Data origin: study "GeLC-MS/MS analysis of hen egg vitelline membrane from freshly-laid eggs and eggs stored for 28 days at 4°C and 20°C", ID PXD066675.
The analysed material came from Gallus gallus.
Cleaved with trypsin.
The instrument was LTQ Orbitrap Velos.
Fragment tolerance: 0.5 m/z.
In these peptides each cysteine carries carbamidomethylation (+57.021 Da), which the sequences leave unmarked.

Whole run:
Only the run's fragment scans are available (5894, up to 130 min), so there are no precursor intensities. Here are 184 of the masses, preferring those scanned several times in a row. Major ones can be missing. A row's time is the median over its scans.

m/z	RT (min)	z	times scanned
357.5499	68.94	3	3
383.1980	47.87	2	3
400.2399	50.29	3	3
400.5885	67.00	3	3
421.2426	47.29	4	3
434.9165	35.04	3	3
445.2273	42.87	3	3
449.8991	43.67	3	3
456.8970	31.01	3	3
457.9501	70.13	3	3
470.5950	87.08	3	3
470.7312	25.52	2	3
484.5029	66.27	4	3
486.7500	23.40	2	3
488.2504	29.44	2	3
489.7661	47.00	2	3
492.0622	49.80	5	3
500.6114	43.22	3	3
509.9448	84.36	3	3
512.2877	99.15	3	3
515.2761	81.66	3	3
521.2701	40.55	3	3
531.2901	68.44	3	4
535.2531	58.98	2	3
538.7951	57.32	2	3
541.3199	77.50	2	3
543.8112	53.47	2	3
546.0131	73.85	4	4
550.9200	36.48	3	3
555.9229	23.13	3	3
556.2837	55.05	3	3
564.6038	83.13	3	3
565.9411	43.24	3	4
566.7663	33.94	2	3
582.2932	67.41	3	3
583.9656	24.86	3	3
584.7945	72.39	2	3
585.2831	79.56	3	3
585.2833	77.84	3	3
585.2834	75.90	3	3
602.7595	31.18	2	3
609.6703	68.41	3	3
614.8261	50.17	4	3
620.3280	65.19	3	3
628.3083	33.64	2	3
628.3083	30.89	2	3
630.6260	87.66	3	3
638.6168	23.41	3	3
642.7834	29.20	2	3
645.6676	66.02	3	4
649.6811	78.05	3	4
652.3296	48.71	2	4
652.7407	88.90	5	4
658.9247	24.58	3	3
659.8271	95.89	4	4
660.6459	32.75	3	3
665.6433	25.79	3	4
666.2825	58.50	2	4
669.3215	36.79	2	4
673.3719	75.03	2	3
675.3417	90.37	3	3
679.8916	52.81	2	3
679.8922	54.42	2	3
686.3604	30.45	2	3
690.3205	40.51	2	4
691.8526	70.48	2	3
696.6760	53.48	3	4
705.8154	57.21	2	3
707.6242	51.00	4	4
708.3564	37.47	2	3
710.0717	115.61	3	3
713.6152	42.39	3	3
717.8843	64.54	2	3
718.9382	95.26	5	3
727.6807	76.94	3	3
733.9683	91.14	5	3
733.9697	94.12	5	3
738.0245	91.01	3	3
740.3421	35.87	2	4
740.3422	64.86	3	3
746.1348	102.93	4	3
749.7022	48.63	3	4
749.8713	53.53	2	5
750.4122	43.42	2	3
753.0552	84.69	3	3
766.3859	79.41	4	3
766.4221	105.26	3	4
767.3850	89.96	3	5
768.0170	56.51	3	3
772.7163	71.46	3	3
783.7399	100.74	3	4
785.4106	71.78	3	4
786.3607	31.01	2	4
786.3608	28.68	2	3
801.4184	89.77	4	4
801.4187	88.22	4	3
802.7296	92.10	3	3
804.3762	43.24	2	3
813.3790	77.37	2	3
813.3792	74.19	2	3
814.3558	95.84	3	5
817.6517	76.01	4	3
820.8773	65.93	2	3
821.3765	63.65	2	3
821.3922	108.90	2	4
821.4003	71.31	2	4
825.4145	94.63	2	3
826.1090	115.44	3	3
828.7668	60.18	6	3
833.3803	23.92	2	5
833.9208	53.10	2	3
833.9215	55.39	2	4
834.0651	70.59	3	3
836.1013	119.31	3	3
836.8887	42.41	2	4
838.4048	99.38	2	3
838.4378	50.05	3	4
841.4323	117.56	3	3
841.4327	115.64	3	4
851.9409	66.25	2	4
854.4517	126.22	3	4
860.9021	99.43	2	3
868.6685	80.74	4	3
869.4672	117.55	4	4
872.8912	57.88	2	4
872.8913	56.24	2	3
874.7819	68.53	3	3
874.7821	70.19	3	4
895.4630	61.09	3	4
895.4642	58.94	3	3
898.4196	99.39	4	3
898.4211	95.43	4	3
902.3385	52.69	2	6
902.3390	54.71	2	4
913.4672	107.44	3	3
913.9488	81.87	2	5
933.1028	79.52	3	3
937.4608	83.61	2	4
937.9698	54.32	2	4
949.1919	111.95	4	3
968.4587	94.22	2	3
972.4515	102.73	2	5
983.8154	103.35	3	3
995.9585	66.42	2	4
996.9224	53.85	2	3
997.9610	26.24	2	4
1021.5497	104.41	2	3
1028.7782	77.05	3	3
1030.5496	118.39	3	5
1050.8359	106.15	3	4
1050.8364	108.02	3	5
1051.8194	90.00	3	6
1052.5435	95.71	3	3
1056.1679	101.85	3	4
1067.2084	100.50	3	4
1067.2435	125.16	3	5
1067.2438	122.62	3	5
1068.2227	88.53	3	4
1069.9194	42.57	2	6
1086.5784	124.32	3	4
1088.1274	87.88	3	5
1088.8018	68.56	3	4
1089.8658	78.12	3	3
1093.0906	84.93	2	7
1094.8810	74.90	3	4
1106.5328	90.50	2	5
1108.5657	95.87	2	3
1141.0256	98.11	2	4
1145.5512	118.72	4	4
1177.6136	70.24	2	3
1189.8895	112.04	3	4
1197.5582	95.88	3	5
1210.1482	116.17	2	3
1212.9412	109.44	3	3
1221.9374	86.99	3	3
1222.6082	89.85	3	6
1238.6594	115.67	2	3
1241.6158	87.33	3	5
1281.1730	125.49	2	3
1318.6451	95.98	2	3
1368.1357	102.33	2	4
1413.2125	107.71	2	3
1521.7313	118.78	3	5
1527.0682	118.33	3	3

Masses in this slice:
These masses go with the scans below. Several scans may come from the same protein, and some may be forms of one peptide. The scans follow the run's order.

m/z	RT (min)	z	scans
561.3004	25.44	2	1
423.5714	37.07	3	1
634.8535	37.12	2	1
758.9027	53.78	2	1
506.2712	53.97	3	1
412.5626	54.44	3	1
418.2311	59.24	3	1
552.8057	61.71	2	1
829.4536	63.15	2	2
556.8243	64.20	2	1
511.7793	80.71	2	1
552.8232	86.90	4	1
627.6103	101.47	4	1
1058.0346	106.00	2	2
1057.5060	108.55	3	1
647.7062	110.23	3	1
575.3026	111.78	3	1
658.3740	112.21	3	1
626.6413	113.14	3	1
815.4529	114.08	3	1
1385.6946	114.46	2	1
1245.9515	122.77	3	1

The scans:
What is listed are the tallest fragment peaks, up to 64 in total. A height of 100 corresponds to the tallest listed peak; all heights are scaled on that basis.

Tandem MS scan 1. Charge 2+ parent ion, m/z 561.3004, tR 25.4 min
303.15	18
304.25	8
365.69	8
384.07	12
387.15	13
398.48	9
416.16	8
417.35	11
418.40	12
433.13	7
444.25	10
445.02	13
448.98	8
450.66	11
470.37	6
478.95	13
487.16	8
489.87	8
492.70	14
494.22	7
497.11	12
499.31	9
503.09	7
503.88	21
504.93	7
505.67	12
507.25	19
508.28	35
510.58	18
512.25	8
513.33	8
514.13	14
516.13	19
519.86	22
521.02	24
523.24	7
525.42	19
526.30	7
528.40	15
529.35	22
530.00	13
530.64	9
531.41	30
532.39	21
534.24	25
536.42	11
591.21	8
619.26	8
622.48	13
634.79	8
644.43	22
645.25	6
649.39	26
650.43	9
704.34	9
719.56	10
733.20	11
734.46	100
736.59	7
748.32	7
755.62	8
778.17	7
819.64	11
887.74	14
First choice: YANELLDRK
Confidence: very strong, 98%
Protein: Apolipoprotein B (APOB, A0A8V0XV56)
What each peak is: y2 (303.15); y3 (418.40); y4 (531.41); b5 (591.21); y5 (644.43); y5+i (645.25); b6 (704.34)

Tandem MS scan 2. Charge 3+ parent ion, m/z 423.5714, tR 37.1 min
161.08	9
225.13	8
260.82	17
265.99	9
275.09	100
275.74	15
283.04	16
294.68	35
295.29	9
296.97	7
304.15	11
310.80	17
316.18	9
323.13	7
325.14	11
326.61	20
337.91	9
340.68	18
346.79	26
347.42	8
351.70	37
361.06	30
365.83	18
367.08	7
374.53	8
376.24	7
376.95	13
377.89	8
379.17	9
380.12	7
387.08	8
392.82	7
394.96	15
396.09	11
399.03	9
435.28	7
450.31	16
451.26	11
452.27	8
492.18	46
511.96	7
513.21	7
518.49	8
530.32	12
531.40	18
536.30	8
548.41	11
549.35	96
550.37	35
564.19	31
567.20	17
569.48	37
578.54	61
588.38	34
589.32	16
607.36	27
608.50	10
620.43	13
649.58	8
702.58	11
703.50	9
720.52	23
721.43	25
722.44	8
First choice: IPHTVTAPTFGK
Confidence: very strong, 99%
Protein: Apolipoprotein B (APOB, A0A8V0XV56)
What each peak is: b5^2 or y5^2 (275.09); y6^2 (310.80); b7^2 (361.06); y4-17 (435.28); b5 (548.41); y5 (549.35); y5+i (550.37); y11^2 (578.54); y6 (620.43); b6 (649.58); b7 (720.52); y7 (721.43); y7+i (722.44)

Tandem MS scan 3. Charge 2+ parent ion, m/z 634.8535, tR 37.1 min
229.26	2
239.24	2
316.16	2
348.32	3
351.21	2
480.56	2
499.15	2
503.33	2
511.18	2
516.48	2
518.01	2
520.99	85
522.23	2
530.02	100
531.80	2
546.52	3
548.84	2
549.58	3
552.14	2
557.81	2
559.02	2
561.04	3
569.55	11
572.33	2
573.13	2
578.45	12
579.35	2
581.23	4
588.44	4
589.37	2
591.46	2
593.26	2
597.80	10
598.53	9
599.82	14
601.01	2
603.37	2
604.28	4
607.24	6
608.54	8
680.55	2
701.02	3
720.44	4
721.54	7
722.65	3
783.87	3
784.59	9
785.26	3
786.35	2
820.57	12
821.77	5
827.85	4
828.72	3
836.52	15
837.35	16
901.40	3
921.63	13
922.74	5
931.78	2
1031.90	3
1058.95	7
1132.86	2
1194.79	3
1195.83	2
The same neutral mass as scan 2, at another charge and at about the same time. Shared peaks include that scan's b7, y7 and y11^2.
First choice: IPHTVTAPTFGK
Confidence: very strong, 98%
Protein: Apolipoprotein B (APOB, A0A8V0XV56)
What each peak is: b3 (348.32); y10-18^2 (520.99); y10^2 (530.02); y11-18^2 (569.55); y11^2 (578.45); y6-17 (603.37); b7 (720.44); y7 (721.54); y7+i (722.65); y8 (820.57); y9 (921.63); y9+i (922.74)

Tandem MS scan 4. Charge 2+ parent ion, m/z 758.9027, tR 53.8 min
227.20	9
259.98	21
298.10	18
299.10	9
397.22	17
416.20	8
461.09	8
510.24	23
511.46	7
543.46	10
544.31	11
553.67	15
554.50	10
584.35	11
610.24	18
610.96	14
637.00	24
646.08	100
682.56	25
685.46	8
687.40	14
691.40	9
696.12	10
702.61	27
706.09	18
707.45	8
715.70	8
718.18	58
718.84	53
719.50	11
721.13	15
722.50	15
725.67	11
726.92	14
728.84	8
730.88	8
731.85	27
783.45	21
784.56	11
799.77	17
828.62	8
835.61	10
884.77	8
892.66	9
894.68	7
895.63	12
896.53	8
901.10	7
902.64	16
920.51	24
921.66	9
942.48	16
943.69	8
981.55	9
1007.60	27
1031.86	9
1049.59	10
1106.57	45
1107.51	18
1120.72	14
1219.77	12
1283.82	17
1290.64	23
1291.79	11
First choice: LIALGEHTGDLYSK
Confidence: very strong, 99%
Protein: Apolipoprotein B (APOB, A0A8V0XV56)
What each peak is: b2 (227.20); y3 (397.22); y4 (510.24); y12^2 (646.08); y13^2 (702.61); y7 (783.45); y7+i (784.56); b8 (835.61); b9 (892.66); y8 (920.51); y8+i (921.66); b10 (1007.60); y9 (1049.59); y10 (1106.57); y10+i (1107.51); b11 (1120.72); y11 (1219.77); b12 (1283.82); y12 (1290.64); y12+i (1291.79)

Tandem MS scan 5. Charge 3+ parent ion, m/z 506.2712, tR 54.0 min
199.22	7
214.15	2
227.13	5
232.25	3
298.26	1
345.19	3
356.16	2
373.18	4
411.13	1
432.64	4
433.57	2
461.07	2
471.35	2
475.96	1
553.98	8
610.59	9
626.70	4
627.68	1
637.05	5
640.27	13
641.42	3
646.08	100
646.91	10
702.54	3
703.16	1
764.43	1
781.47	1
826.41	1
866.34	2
The same neutral mass as scan 4, in a different charge state and at about the same time. Recurring here: that scan's b2, y12^2 and y13^2.
First choice: LIALGEHTGDLYSK
Confidence: strong, 90%
Protein: Apolipoprotein B (APOB, A0A8V0XV56)
What each peak is: b2 (227.13); y8^2 (461.07); y10^2 (553.98); y11^2 (610.59); y12^2 (646.08); y13^2 (702.54)

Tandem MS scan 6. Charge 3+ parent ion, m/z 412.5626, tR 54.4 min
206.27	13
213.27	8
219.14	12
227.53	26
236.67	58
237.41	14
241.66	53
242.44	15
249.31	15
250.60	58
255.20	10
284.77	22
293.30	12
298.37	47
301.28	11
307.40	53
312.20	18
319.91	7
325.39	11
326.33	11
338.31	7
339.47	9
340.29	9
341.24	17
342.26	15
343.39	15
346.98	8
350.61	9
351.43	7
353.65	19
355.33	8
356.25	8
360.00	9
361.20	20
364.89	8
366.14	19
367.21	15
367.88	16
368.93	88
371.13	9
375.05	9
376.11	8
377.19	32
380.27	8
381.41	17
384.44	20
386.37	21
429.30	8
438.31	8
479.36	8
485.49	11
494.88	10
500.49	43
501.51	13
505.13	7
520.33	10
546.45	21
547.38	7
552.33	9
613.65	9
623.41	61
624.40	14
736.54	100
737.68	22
First choice: GRNTALDFLTK
Confidence: weak, 45%
Next best: something unlisted, weak, 55%
Protein: Apolipoprotein B (APOB, A0A8V0XV56), if the peptide is right
What each peak is: b5-18^2 (241.66); b5^2 (250.60); b6-18^2 (298.37); b6^2 (307.40); y5^2 (312.20); y3 (361.20); b7^2 (364.89); y6^2 (368.93); b4 (429.30); b8^2 (438.31); b9^2 (494.88); b5 (500.49); b5+i (501.51); y5 (623.41); y5+i (624.40); y6 (736.54); y6+i (737.68)

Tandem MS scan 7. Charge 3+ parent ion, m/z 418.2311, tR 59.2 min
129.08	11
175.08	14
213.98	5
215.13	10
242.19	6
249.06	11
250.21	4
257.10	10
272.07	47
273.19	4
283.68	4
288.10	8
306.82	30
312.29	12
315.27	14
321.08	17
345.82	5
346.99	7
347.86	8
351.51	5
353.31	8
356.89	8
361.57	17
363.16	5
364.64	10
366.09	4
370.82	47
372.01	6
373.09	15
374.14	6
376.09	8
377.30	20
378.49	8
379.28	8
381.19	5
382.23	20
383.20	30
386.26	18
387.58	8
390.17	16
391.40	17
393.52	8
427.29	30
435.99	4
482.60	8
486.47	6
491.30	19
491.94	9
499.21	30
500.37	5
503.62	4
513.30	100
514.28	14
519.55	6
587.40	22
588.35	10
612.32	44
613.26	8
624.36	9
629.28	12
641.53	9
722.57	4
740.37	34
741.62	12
First choice: HVFDLQLQPR
Confidence: very strong, 99%
Protein: Apolipoprotein B (APOB, A0A8V0XV56)
What each peak is: y1 (175.08); y4^2 (257.10); y2 (272.07); b5^2 (306.82); y5^2 (321.08); b3-18 (366.09); b6^2 (370.82); y3-18 (382.23); y3-17 (383.20); b7^2 (427.29); b8^2 (491.30); b4 (499.21); b4+i (500.37); y4 (513.30); y4+i (514.28); b5 (612.32); b5+i (613.26); y5-17 (624.36); b6 (740.37)

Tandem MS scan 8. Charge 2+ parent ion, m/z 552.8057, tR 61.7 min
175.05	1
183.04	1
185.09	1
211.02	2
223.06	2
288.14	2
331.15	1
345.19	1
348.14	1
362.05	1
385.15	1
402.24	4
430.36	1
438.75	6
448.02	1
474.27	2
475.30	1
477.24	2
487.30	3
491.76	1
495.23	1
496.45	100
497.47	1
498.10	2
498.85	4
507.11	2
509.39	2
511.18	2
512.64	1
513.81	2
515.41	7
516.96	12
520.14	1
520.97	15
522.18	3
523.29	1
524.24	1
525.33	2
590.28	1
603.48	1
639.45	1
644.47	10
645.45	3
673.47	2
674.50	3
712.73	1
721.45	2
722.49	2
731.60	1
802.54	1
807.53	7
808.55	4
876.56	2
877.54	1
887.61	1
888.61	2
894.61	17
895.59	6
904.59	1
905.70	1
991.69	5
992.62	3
First choice: IPSYEINIR
Confidence: very strong, 99%
Protein: Apolipoprotein B (APOB, A0A8V0XV56)
What each peak is: b2 (211.02); y3 (402.24); y8-18^2 (487.30); y8^2 (496.45); y4 (515.41); y5 (644.47); y5+i (645.45); y6 (807.53); y6+i (808.55); y7 (894.61); y7+i (895.59); y8 (991.69); y8+i (992.62)

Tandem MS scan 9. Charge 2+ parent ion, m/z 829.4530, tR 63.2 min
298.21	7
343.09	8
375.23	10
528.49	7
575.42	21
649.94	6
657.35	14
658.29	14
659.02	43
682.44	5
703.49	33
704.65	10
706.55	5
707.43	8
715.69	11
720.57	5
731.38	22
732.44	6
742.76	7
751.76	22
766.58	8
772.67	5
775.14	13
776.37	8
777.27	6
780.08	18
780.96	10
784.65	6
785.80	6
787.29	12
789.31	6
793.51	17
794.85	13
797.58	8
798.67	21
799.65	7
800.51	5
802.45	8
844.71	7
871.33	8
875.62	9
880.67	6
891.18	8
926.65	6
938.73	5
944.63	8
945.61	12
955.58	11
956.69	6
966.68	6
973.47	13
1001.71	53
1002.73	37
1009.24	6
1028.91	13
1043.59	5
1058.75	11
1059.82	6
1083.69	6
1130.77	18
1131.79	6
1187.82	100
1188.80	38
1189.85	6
First choice: VGWKGEGQIQSLSLR
Confidence: very strong, 99%
Protein: Apolipoprotein B (APOB, A0A8V0XV56)
What each peak is: b3 (343.09); y3 (375.23); b5 (528.49); y5 (575.42); b6 (657.35); y6 (703.49); y6+i (704.65); y13^2 (751.76); y14^2 (780.08); y8-18 (926.65); y8 (944.63); b9 (955.58); b9+i (956.69); y9 (1001.71); y9+i (1002.73); b10 (1083.69); y10 (1130.77); y10+i (1131.79); y11 (1187.82); y11+i (1188.80)

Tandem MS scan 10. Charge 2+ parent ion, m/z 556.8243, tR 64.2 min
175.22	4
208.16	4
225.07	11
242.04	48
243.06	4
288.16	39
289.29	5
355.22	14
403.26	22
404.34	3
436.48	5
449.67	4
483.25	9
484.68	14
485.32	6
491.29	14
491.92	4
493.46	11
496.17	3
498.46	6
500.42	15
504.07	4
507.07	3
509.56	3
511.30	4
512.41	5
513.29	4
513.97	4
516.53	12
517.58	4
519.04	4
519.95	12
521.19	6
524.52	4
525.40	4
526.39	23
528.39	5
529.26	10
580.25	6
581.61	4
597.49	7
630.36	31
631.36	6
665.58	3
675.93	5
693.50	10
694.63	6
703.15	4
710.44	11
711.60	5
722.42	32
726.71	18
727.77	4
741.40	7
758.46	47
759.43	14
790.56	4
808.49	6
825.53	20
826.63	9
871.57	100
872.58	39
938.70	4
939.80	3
First choice: IQIQNIDIR
Confidence: very strong, 99%
Protein: Apolipoprotein B (APOB, A0A8V0XV56)
What each peak is: y1 (175.22); b2-17 (225.07); b2 (242.04); y2 (288.16); b3 (355.22); y3 (403.26); y3+i (404.34); b4 (483.25); y8-18^2 (491.29); y4-18 (498.46); y8^2 (500.42); y4 (516.53); y4+i (517.58); b5-17 (580.25); b5 (597.49); y5 (630.36); y5+i (631.36); b6-17 (693.50); b6-17+i (694.63); b6 (710.44); b6+i (711.60); y6-17 (741.40); y6 (758.46); y6+i (759.43); b7-17 (808.49); b7 (825.53); b7+i (826.63); y7 (871.57); y7+i (872.58); b8 (938.70)

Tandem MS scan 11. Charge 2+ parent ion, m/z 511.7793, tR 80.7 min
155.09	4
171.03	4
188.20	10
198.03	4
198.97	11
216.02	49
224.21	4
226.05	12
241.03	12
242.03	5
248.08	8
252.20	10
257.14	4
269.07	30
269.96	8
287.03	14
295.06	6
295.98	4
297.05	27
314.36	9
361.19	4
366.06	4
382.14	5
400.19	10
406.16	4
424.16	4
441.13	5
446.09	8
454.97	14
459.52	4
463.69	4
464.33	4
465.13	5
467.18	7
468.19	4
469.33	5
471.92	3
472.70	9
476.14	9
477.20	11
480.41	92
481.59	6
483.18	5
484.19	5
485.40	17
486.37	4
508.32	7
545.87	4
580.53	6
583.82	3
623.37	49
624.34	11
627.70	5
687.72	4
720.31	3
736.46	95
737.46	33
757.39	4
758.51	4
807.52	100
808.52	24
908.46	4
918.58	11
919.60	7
First choice: NTALDFLTK
Confidence: very strong, 99%
Protein: Apolipoprotein B (APOB, A0A8V0XV56)
What each peak is: a2 (188.20); b2-18 (198.03); b2-17 (198.97); b2 (216.02); y2 (248.08); b3-18 (269.07); b3 (287.03); y3 (361.19); b4-18 (382.14); b4 (400.19); y8^2 (454.97); y4 (508.32); y5 (623.37); y5+i (624.34); y6 (736.46); y6+i (737.46); b7-18 (757.39); y7 (807.52); y7+i (808.52); y8 (908.46)

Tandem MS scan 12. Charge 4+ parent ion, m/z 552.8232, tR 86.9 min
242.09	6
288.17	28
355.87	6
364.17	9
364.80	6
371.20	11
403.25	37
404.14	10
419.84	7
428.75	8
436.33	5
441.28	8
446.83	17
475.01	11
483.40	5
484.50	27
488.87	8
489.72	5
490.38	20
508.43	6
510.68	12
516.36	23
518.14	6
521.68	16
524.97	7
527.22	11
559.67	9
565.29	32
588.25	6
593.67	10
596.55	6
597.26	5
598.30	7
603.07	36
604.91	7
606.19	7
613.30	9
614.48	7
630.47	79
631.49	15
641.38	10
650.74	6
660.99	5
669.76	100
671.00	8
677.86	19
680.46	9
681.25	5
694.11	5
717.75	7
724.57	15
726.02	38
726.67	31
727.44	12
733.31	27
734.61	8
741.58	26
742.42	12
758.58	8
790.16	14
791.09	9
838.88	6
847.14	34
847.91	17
Compared with scan 10, the neutral mass is about 1095.63 Da heavier. Recurring here: scan 10's y2, y3, y4, y5 and y6.
First choice: IKENLEQLKIQIQNIDIR
Confidence: very strong, 99%
Protein: Apolipoprotein B (APOB, A0A8V0XV56)
What each peak is: y2 (288.17); b6^2 (364.17); b3 (371.20); y3 (403.25); y3+i (404.14); y7^2 (436.33); y4 (516.36); b14^3 (565.29); b5 (598.30); b15^3 (603.07); y5 (630.47); y5+i (631.49); b16^3 (641.38); b11^2 (669.76); b12^2 (726.02); y12^2 (741.58); y6 (758.58); b13^2 (790.16); b14^2 (847.14)

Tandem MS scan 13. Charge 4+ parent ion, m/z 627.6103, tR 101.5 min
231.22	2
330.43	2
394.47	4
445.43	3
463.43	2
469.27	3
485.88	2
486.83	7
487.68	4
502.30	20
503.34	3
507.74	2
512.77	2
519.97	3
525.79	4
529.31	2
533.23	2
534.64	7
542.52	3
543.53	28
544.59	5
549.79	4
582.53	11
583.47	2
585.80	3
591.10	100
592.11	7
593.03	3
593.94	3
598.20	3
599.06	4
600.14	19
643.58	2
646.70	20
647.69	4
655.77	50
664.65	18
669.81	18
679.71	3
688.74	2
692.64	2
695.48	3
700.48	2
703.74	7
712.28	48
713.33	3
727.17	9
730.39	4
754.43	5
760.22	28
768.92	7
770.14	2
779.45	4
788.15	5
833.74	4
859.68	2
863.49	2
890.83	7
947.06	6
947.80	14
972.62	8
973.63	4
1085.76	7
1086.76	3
First choice: TEVSNKAELLLEPLKLNLGGNVR
Confidence: very strong, 99%
Protein: Apolipoprotein B (APOB, A0A8V0XV56)
What each peak is: b2 (231.22); y4 (445.43); y5 (502.30); y5+i (503.34); b10^2 (543.53); y11^2 (591.10); b11^2 (600.14); y12-18^2 (646.70); y12^2 (655.77); b12^2 (664.65); b18^3 (669.81); y13^2 (712.28); y20^3 (727.17); b7 (730.39); b15^2 (833.74); b9 (972.62); b9+i (973.63); b10 (1085.76); b10+i (1086.76)

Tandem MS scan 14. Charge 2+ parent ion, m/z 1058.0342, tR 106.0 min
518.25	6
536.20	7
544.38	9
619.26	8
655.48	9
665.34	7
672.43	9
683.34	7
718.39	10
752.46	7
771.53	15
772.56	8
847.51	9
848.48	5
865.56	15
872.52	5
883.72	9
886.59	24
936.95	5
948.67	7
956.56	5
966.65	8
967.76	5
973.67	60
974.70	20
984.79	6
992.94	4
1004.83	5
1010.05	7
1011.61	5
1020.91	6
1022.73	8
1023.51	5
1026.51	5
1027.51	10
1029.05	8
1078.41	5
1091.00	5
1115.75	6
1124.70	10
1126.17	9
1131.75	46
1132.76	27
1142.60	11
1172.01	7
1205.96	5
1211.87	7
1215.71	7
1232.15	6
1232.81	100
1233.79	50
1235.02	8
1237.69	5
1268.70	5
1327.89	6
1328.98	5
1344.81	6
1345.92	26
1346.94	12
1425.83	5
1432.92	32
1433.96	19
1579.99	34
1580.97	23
First choice: YTDGVFSITSASDVQNGLLK
Confidence: very strong, 99%
Protein: Apolipoprotein B (APOB, A0A8V0XV56)
What each peak is: y5 (544.38); a6 or y6-17 (655.48); b6-18 (665.34); y6 (672.43); b6 (683.34); b7-18 (752.46); y7 (771.53); y7+i (772.56); b8-18 (865.56); b8 (883.72); y8 (886.59); b9-18 (966.65); b9-18+i (967.76); y9 (973.67); y9+i (974.70); b11-18 (1124.70); y11 (1131.75); y11+i (1132.76); b11 (1142.60); y12-17 (1215.71); y12 (1232.81); y12+i (1233.79); y13-18 (1327.89); y13-18+i (1328.98); b13 (1344.81); y13 (1345.92); y13+i (1346.94); b14-18 (1425.83); y14 (1432.92); y14+i (1433.96); y15 (1579.99); y15+i (1580.97)

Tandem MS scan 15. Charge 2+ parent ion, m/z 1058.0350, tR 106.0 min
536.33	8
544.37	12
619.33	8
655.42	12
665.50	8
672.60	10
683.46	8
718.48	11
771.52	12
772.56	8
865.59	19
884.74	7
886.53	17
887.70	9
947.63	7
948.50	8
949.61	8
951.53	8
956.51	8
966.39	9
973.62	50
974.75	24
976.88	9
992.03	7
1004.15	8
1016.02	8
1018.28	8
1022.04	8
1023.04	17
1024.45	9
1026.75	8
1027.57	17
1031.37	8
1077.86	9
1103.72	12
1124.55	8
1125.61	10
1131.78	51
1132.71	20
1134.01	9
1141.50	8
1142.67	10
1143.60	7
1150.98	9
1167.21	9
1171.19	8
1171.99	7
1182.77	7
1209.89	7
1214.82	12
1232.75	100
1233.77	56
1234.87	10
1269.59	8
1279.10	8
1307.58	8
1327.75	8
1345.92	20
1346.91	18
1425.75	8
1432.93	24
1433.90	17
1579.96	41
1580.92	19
The same precursor as scan 14 and at about the same time. Recurring here: that scan's y7, y8, y9, y11, y12, y13, y14 and y15.
First choice: YTDGVFSITSASDVQNGLLK
Confidence: very strong, 99%
Protein: Apolipoprotein B (APOB, A0A8V0XV56)
What each peak is: b5 (536.33); y5 (544.37); a6 or y6-17 (655.42); b6-18 (665.50); y6 (672.60); b6 (683.46); y7 (771.52); b8-18 (865.59); y8 (886.53); y8+i (887.70); a9 or y9-17 (956.51); b9-18 (966.39); y9 (973.62); y9+i (974.75); y19^2 (976.88); y10-18 (1026.75); y10-17 (1027.57); b11-18 (1124.55); y11 (1131.78); y11+i (1132.71); b11 (1142.67); b11+i (1143.60); y12-18 (1214.82); y12 (1232.75); y12+i (1233.77); y13 (1345.92); y13+i (1346.91); b14-18 (1425.75); y14 (1432.93); y14+i (1433.90); y15 (1579.96); y15+i (1580.92)

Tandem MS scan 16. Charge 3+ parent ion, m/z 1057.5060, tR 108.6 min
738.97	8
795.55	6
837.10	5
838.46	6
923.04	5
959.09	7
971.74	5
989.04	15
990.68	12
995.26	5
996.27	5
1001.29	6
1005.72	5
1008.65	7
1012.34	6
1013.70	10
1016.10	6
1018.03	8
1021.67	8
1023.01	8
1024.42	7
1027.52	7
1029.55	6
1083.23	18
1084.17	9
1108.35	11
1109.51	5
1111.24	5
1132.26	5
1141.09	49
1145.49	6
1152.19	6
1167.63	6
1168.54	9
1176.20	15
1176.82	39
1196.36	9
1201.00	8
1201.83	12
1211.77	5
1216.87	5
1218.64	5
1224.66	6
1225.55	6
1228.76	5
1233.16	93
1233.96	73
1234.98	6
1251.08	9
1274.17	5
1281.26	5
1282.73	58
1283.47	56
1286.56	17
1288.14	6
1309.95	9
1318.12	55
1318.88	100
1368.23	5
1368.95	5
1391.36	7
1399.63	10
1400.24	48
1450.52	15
First choice: IGTTYAVNADSVFELLSYNM(ox)KGSGEASSSR
Confidence: strong, 90%
Protein: Apolipoprotein B (APOB, A0A8V0XV56)
What each peak is: y15^2 (795.55); y20^2 (1083.23); y22^2 (1176.20); b22^2 (1196.36); y23^2 (1233.16); y24^2 (1282.73); y25^2 (1318.12); b26^2 (1368.23); y26^2 (1399.63); y27^2 (1450.52)

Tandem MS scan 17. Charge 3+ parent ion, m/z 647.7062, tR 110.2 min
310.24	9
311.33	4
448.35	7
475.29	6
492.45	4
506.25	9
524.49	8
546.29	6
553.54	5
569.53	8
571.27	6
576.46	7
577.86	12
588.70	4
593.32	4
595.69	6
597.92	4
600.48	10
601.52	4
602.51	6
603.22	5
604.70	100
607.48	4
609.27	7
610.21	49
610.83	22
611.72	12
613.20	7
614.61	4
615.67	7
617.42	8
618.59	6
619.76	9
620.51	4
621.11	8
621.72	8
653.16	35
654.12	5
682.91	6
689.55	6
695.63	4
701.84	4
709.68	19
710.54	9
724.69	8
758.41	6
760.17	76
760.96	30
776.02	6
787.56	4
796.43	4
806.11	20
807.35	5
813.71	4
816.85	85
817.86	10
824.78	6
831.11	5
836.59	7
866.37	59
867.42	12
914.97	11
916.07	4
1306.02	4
First choice: LPVITIPEELFLKSEGR
Confidence: very strong, 99%
Protein: Apolipoprotein B (APOB, A0A8V0XV56)
What each peak is: b3 (310.24); y4 (448.35); y8^2 (475.29); b5-18 (506.25); b5 (524.49); b10^2 (553.54); y5 (576.46); y15^3 (577.86); y10^2 (604.70); y16^3 (610.21); y11^2 (653.16); y6 (689.55); y12^2 (709.68); y13^2 (760.17); y14^2 (816.85); y7 (836.59); y15^2 (866.37); y16^2 (914.97)

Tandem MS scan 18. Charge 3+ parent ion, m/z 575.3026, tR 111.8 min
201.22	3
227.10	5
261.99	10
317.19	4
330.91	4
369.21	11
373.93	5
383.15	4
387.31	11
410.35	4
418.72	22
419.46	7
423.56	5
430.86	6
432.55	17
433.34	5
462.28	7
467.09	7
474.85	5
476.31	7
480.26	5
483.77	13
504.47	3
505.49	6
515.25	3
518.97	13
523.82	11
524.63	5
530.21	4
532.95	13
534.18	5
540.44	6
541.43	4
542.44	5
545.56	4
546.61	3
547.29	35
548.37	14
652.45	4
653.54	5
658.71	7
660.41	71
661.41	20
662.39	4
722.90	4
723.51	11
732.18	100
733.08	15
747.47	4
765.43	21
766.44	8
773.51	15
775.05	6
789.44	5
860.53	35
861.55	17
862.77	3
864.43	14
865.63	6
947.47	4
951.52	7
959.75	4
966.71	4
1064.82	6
First choice: TCFDKIVSLIDDAVK
Confidence: very strong, 99%
Protein: Apolipoprotein B (APOB, A0A8V0XV56)
What each peak is: b2 (261.99); y3 (317.19); y7^2 (387.31); y8^2 (430.86); b8^2 (476.31); y9^2 (480.26); b9-18^2 (523.82); b9^2 (532.95); y5 (547.29); y5+i (548.37); b5 (652.45); y6 (660.41); y6+i (661.41); y13^2 (732.18); b6-18 (747.47); b6 (765.43); b6+i (766.44); y7 (773.51); b14^2 (789.44); y8 (860.53); y8+i (861.55); b7 (864.43); b7+i (865.63); b8 (951.52)

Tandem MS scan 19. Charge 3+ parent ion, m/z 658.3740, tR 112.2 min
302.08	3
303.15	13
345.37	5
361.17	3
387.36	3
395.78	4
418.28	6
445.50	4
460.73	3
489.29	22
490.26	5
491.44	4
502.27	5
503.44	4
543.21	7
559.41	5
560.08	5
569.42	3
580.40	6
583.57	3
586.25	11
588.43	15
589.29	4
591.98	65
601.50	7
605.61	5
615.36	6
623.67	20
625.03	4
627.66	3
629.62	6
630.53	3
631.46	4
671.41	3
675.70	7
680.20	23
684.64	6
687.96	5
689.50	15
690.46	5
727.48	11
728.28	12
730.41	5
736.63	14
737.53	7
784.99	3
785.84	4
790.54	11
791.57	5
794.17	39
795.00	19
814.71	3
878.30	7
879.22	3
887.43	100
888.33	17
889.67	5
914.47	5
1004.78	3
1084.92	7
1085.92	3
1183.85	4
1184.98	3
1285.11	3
First choice: SLWDILKLDVTTVADRK
Confidence: very strong, 99%
Protein: Apolipoprotein B (APOB, A0A8V0XV56)
What each peak is: y2 (303.15); b3 (387.36); y7^2 (395.78); y3 (418.28); y8^2 (445.50); y4 (489.29); y4+i (490.26); b4 (502.27); y10^2 (559.41); y5 (588.43); y5+i (589.29); y15^3 (591.98); b5 (615.36); y11^2 (623.67); y12^2 (680.20); y6 (689.50); y6+i (690.46); y13-18^2 (727.48); y13-17^2 or b6 (728.28); y13^2 (736.63); y7 (790.54); y7+i (791.57); y14^2 (794.17); y15^2 (887.43); y8 (889.67); b10 (1183.85); b10+i (1184.98)

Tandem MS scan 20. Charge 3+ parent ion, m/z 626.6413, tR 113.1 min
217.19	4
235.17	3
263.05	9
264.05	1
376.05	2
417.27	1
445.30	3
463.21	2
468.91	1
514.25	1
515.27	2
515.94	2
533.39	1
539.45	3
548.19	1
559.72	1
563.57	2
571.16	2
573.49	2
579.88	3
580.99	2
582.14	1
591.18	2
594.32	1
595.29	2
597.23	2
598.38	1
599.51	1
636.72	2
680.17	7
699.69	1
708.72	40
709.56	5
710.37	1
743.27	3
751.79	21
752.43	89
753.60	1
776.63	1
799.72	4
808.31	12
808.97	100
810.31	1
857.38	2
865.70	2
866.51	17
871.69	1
First choice: FDISGSLEGYMDFLKR
Confidence: very strong, 99%
Protein: Apolipoprotein B (APOB, A0A8V0XV56)
What each peak is: a2 (235.17); b2 (263.05); b3 (376.05); b4 (463.21); y14^3 (539.45); y9^2 (579.88); y12^2 (708.72); y13^2 (751.79); y14^2 (808.31)

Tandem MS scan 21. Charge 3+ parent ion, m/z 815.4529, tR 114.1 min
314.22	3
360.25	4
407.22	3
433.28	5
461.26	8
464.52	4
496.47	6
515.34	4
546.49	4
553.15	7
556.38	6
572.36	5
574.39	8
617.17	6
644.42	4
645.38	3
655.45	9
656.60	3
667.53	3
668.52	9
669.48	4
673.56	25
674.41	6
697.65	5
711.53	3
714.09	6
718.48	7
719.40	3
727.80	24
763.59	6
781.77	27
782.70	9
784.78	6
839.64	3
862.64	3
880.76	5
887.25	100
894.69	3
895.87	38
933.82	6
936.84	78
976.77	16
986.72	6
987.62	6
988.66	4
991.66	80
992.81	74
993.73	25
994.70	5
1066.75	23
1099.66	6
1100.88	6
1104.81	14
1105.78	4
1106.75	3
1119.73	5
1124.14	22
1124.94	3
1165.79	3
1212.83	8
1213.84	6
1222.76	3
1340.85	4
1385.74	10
Against scan 8, this peptide measures about 1339.74 Da heavier. The peaks in common include scan 8's y4, y5, y7, y8 and y8^2.
First choice: TPDFIVPLTDLKIPSYEINIR
Confidence: very strong, 99%
Protein: Apolipoprotein B (APOB, A0A8V0XV56)
What each peak is: b3 (314.22); b4 (461.26); y8^2 (496.47); y4 (515.34); b5-18 (556.38); b5 (574.39); y10^2 (617.17); y5 (644.42); b6-18 (655.45); b6-18+i (656.60); b6 or y11^2 (673.56); b13^2 (727.80); y13^2 (781.77); y7 (894.69); y8 (991.66); b10 (1099.66); y9 (1104.81); y9+i (1105.78); b11 (1212.83); b11+i (1213.84); b12 (1340.85)

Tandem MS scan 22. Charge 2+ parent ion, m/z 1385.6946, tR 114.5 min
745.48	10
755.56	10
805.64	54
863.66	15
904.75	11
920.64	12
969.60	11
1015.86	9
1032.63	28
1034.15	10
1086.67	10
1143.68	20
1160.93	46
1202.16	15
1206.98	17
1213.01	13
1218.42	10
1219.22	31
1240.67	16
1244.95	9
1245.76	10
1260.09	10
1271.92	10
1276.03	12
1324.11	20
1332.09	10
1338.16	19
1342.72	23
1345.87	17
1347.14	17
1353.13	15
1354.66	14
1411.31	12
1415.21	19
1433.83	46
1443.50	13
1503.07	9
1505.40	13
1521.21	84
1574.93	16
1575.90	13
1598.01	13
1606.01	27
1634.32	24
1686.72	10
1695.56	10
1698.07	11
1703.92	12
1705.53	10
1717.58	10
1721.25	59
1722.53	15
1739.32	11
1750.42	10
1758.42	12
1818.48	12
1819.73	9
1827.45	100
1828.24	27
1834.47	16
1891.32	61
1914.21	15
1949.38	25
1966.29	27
First choice: IDFLNNYGLSLSSSVQQVSWQATGR
Confidence: very strong, 99%
Protein: Apolipoprotein B (APOB, A0A8V0XV56)
What each peak is: y7 (805.64); b7-17 (863.66); y8 (904.75); b8-17 (920.64); y9-17 (1015.86); y9 or b9-18 (1032.63); y10 (1160.93); y11 (1260.09); y23^2 (1271.92); b12 (1338.16); y12 (1347.14); y13 (1433.83); y14-18 (1503.07); y14 (1521.21); y15 (1634.32); y16 (1721.25); b16 (1739.32); y18 (1891.32); b18-17 (1949.38); b18 (1966.29)

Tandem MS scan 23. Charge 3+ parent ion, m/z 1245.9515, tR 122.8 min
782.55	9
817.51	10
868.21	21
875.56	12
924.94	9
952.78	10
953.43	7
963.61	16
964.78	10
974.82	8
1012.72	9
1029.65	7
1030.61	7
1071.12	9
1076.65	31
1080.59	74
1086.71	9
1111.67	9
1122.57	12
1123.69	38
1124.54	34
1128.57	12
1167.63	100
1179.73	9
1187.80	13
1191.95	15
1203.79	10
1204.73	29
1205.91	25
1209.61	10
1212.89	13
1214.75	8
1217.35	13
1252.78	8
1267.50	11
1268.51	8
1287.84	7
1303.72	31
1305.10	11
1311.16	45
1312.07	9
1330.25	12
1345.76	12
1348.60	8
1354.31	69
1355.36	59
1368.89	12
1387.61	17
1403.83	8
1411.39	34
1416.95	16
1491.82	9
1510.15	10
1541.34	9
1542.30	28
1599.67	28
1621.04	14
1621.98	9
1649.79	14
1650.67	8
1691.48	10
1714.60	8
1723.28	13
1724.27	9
First choice: YQM(ox)TDNM(ox)ISSTVSSPSAGILGFLVQIETDTLKEK
Confidence: very strong, 99%
Protein: Apolipoprotein B (APOB, A0A8V0XV56)
What each peak is: y13^2 (782.55); y7-17 (817.51); y17^2 (952.78); y8 (963.61); y8+i (964.78); b8 (1029.65); y9 (1076.65); y20^2 (1080.59); y21^2 (1123.69); y33^3 (1191.95); y10 (1204.73); y10+i (1205.91); y24^2 (1267.50); y11 (1303.72); y25^2 (1311.16); y26^2 (1354.31); y12 (1416.95); y29^2 (1541.34); y14 (1621.04); y14+i (1621.98); y32^2 (1723.28)

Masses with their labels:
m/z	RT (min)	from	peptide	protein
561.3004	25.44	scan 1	YANELLDRK	APOB
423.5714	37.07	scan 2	IPHTVTAPTFGK	APOB
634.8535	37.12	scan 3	IPHTVTAPTFGK	APOB
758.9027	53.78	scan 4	LIALGEHTGDLYSK	APOB
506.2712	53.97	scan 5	LIALGEHTGDLYSK	APOB
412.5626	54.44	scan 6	GRNTALDFLTK (only a guess)	APOB, if the peptide is right
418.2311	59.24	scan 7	HVFDLQLQPR	APOB
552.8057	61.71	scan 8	IPSYEINIR	APOB
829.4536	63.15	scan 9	VGWKGEGQIQSLSLR	APOB
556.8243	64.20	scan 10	IQIQNIDIR	APOB
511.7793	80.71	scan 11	NTALDFLTK	APOB
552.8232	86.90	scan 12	IKENLEQLKIQIQNIDIR	APOB
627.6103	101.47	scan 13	TEVSNKAELLLEPLKLNLGGNVR	APOB
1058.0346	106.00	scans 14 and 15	YTDGVFSITSASDVQNGLLK	APOB
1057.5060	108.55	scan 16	IGTTYAVNADSVFELLSYNM(ox)KGSGEASSSR	APOB
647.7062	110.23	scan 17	LPVITIPEELFLKSEGR	APOB
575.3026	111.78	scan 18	TCFDKIVSLIDDAVK	APOB
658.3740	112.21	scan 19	SLWDILKLDVTTVADRK	APOB
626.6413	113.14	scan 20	FDISGSLEGYMDFLKR	APOB
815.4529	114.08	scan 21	TPDFIVPLTDLKIPSYEINIR	APOB
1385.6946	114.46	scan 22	IDFLNNYGLSLSSSVQQVSWQATGR	APOB
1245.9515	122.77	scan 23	YQM(ox)TDNM(ox)ISSTVSSPSAGILGFLVQIETDTLKEK	APOB

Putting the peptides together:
- Scans 1, 2, 3, 4, 5, 7, 8, 9, 10, 11, 12, 13, 14, 15, 16, 17, 18, 19, 20, 21, 22 and 23: 19 peptides of Apolipoprotein B (APOB, A0A8V0XV56). These scans cover residues 1199-1207, 1260-1276, 1378-1407, 1529-1548, 1774-1783, 1798-1820, 1909-1922, 2253-2270, 2379-2393, 2605-2625, 2737-2748, 3059-3083, 3204-3212, 3625-3639, 3653-3668, 3677-3693 and 3986-4019 of its 4631 residues. Scan 6 may belong here too.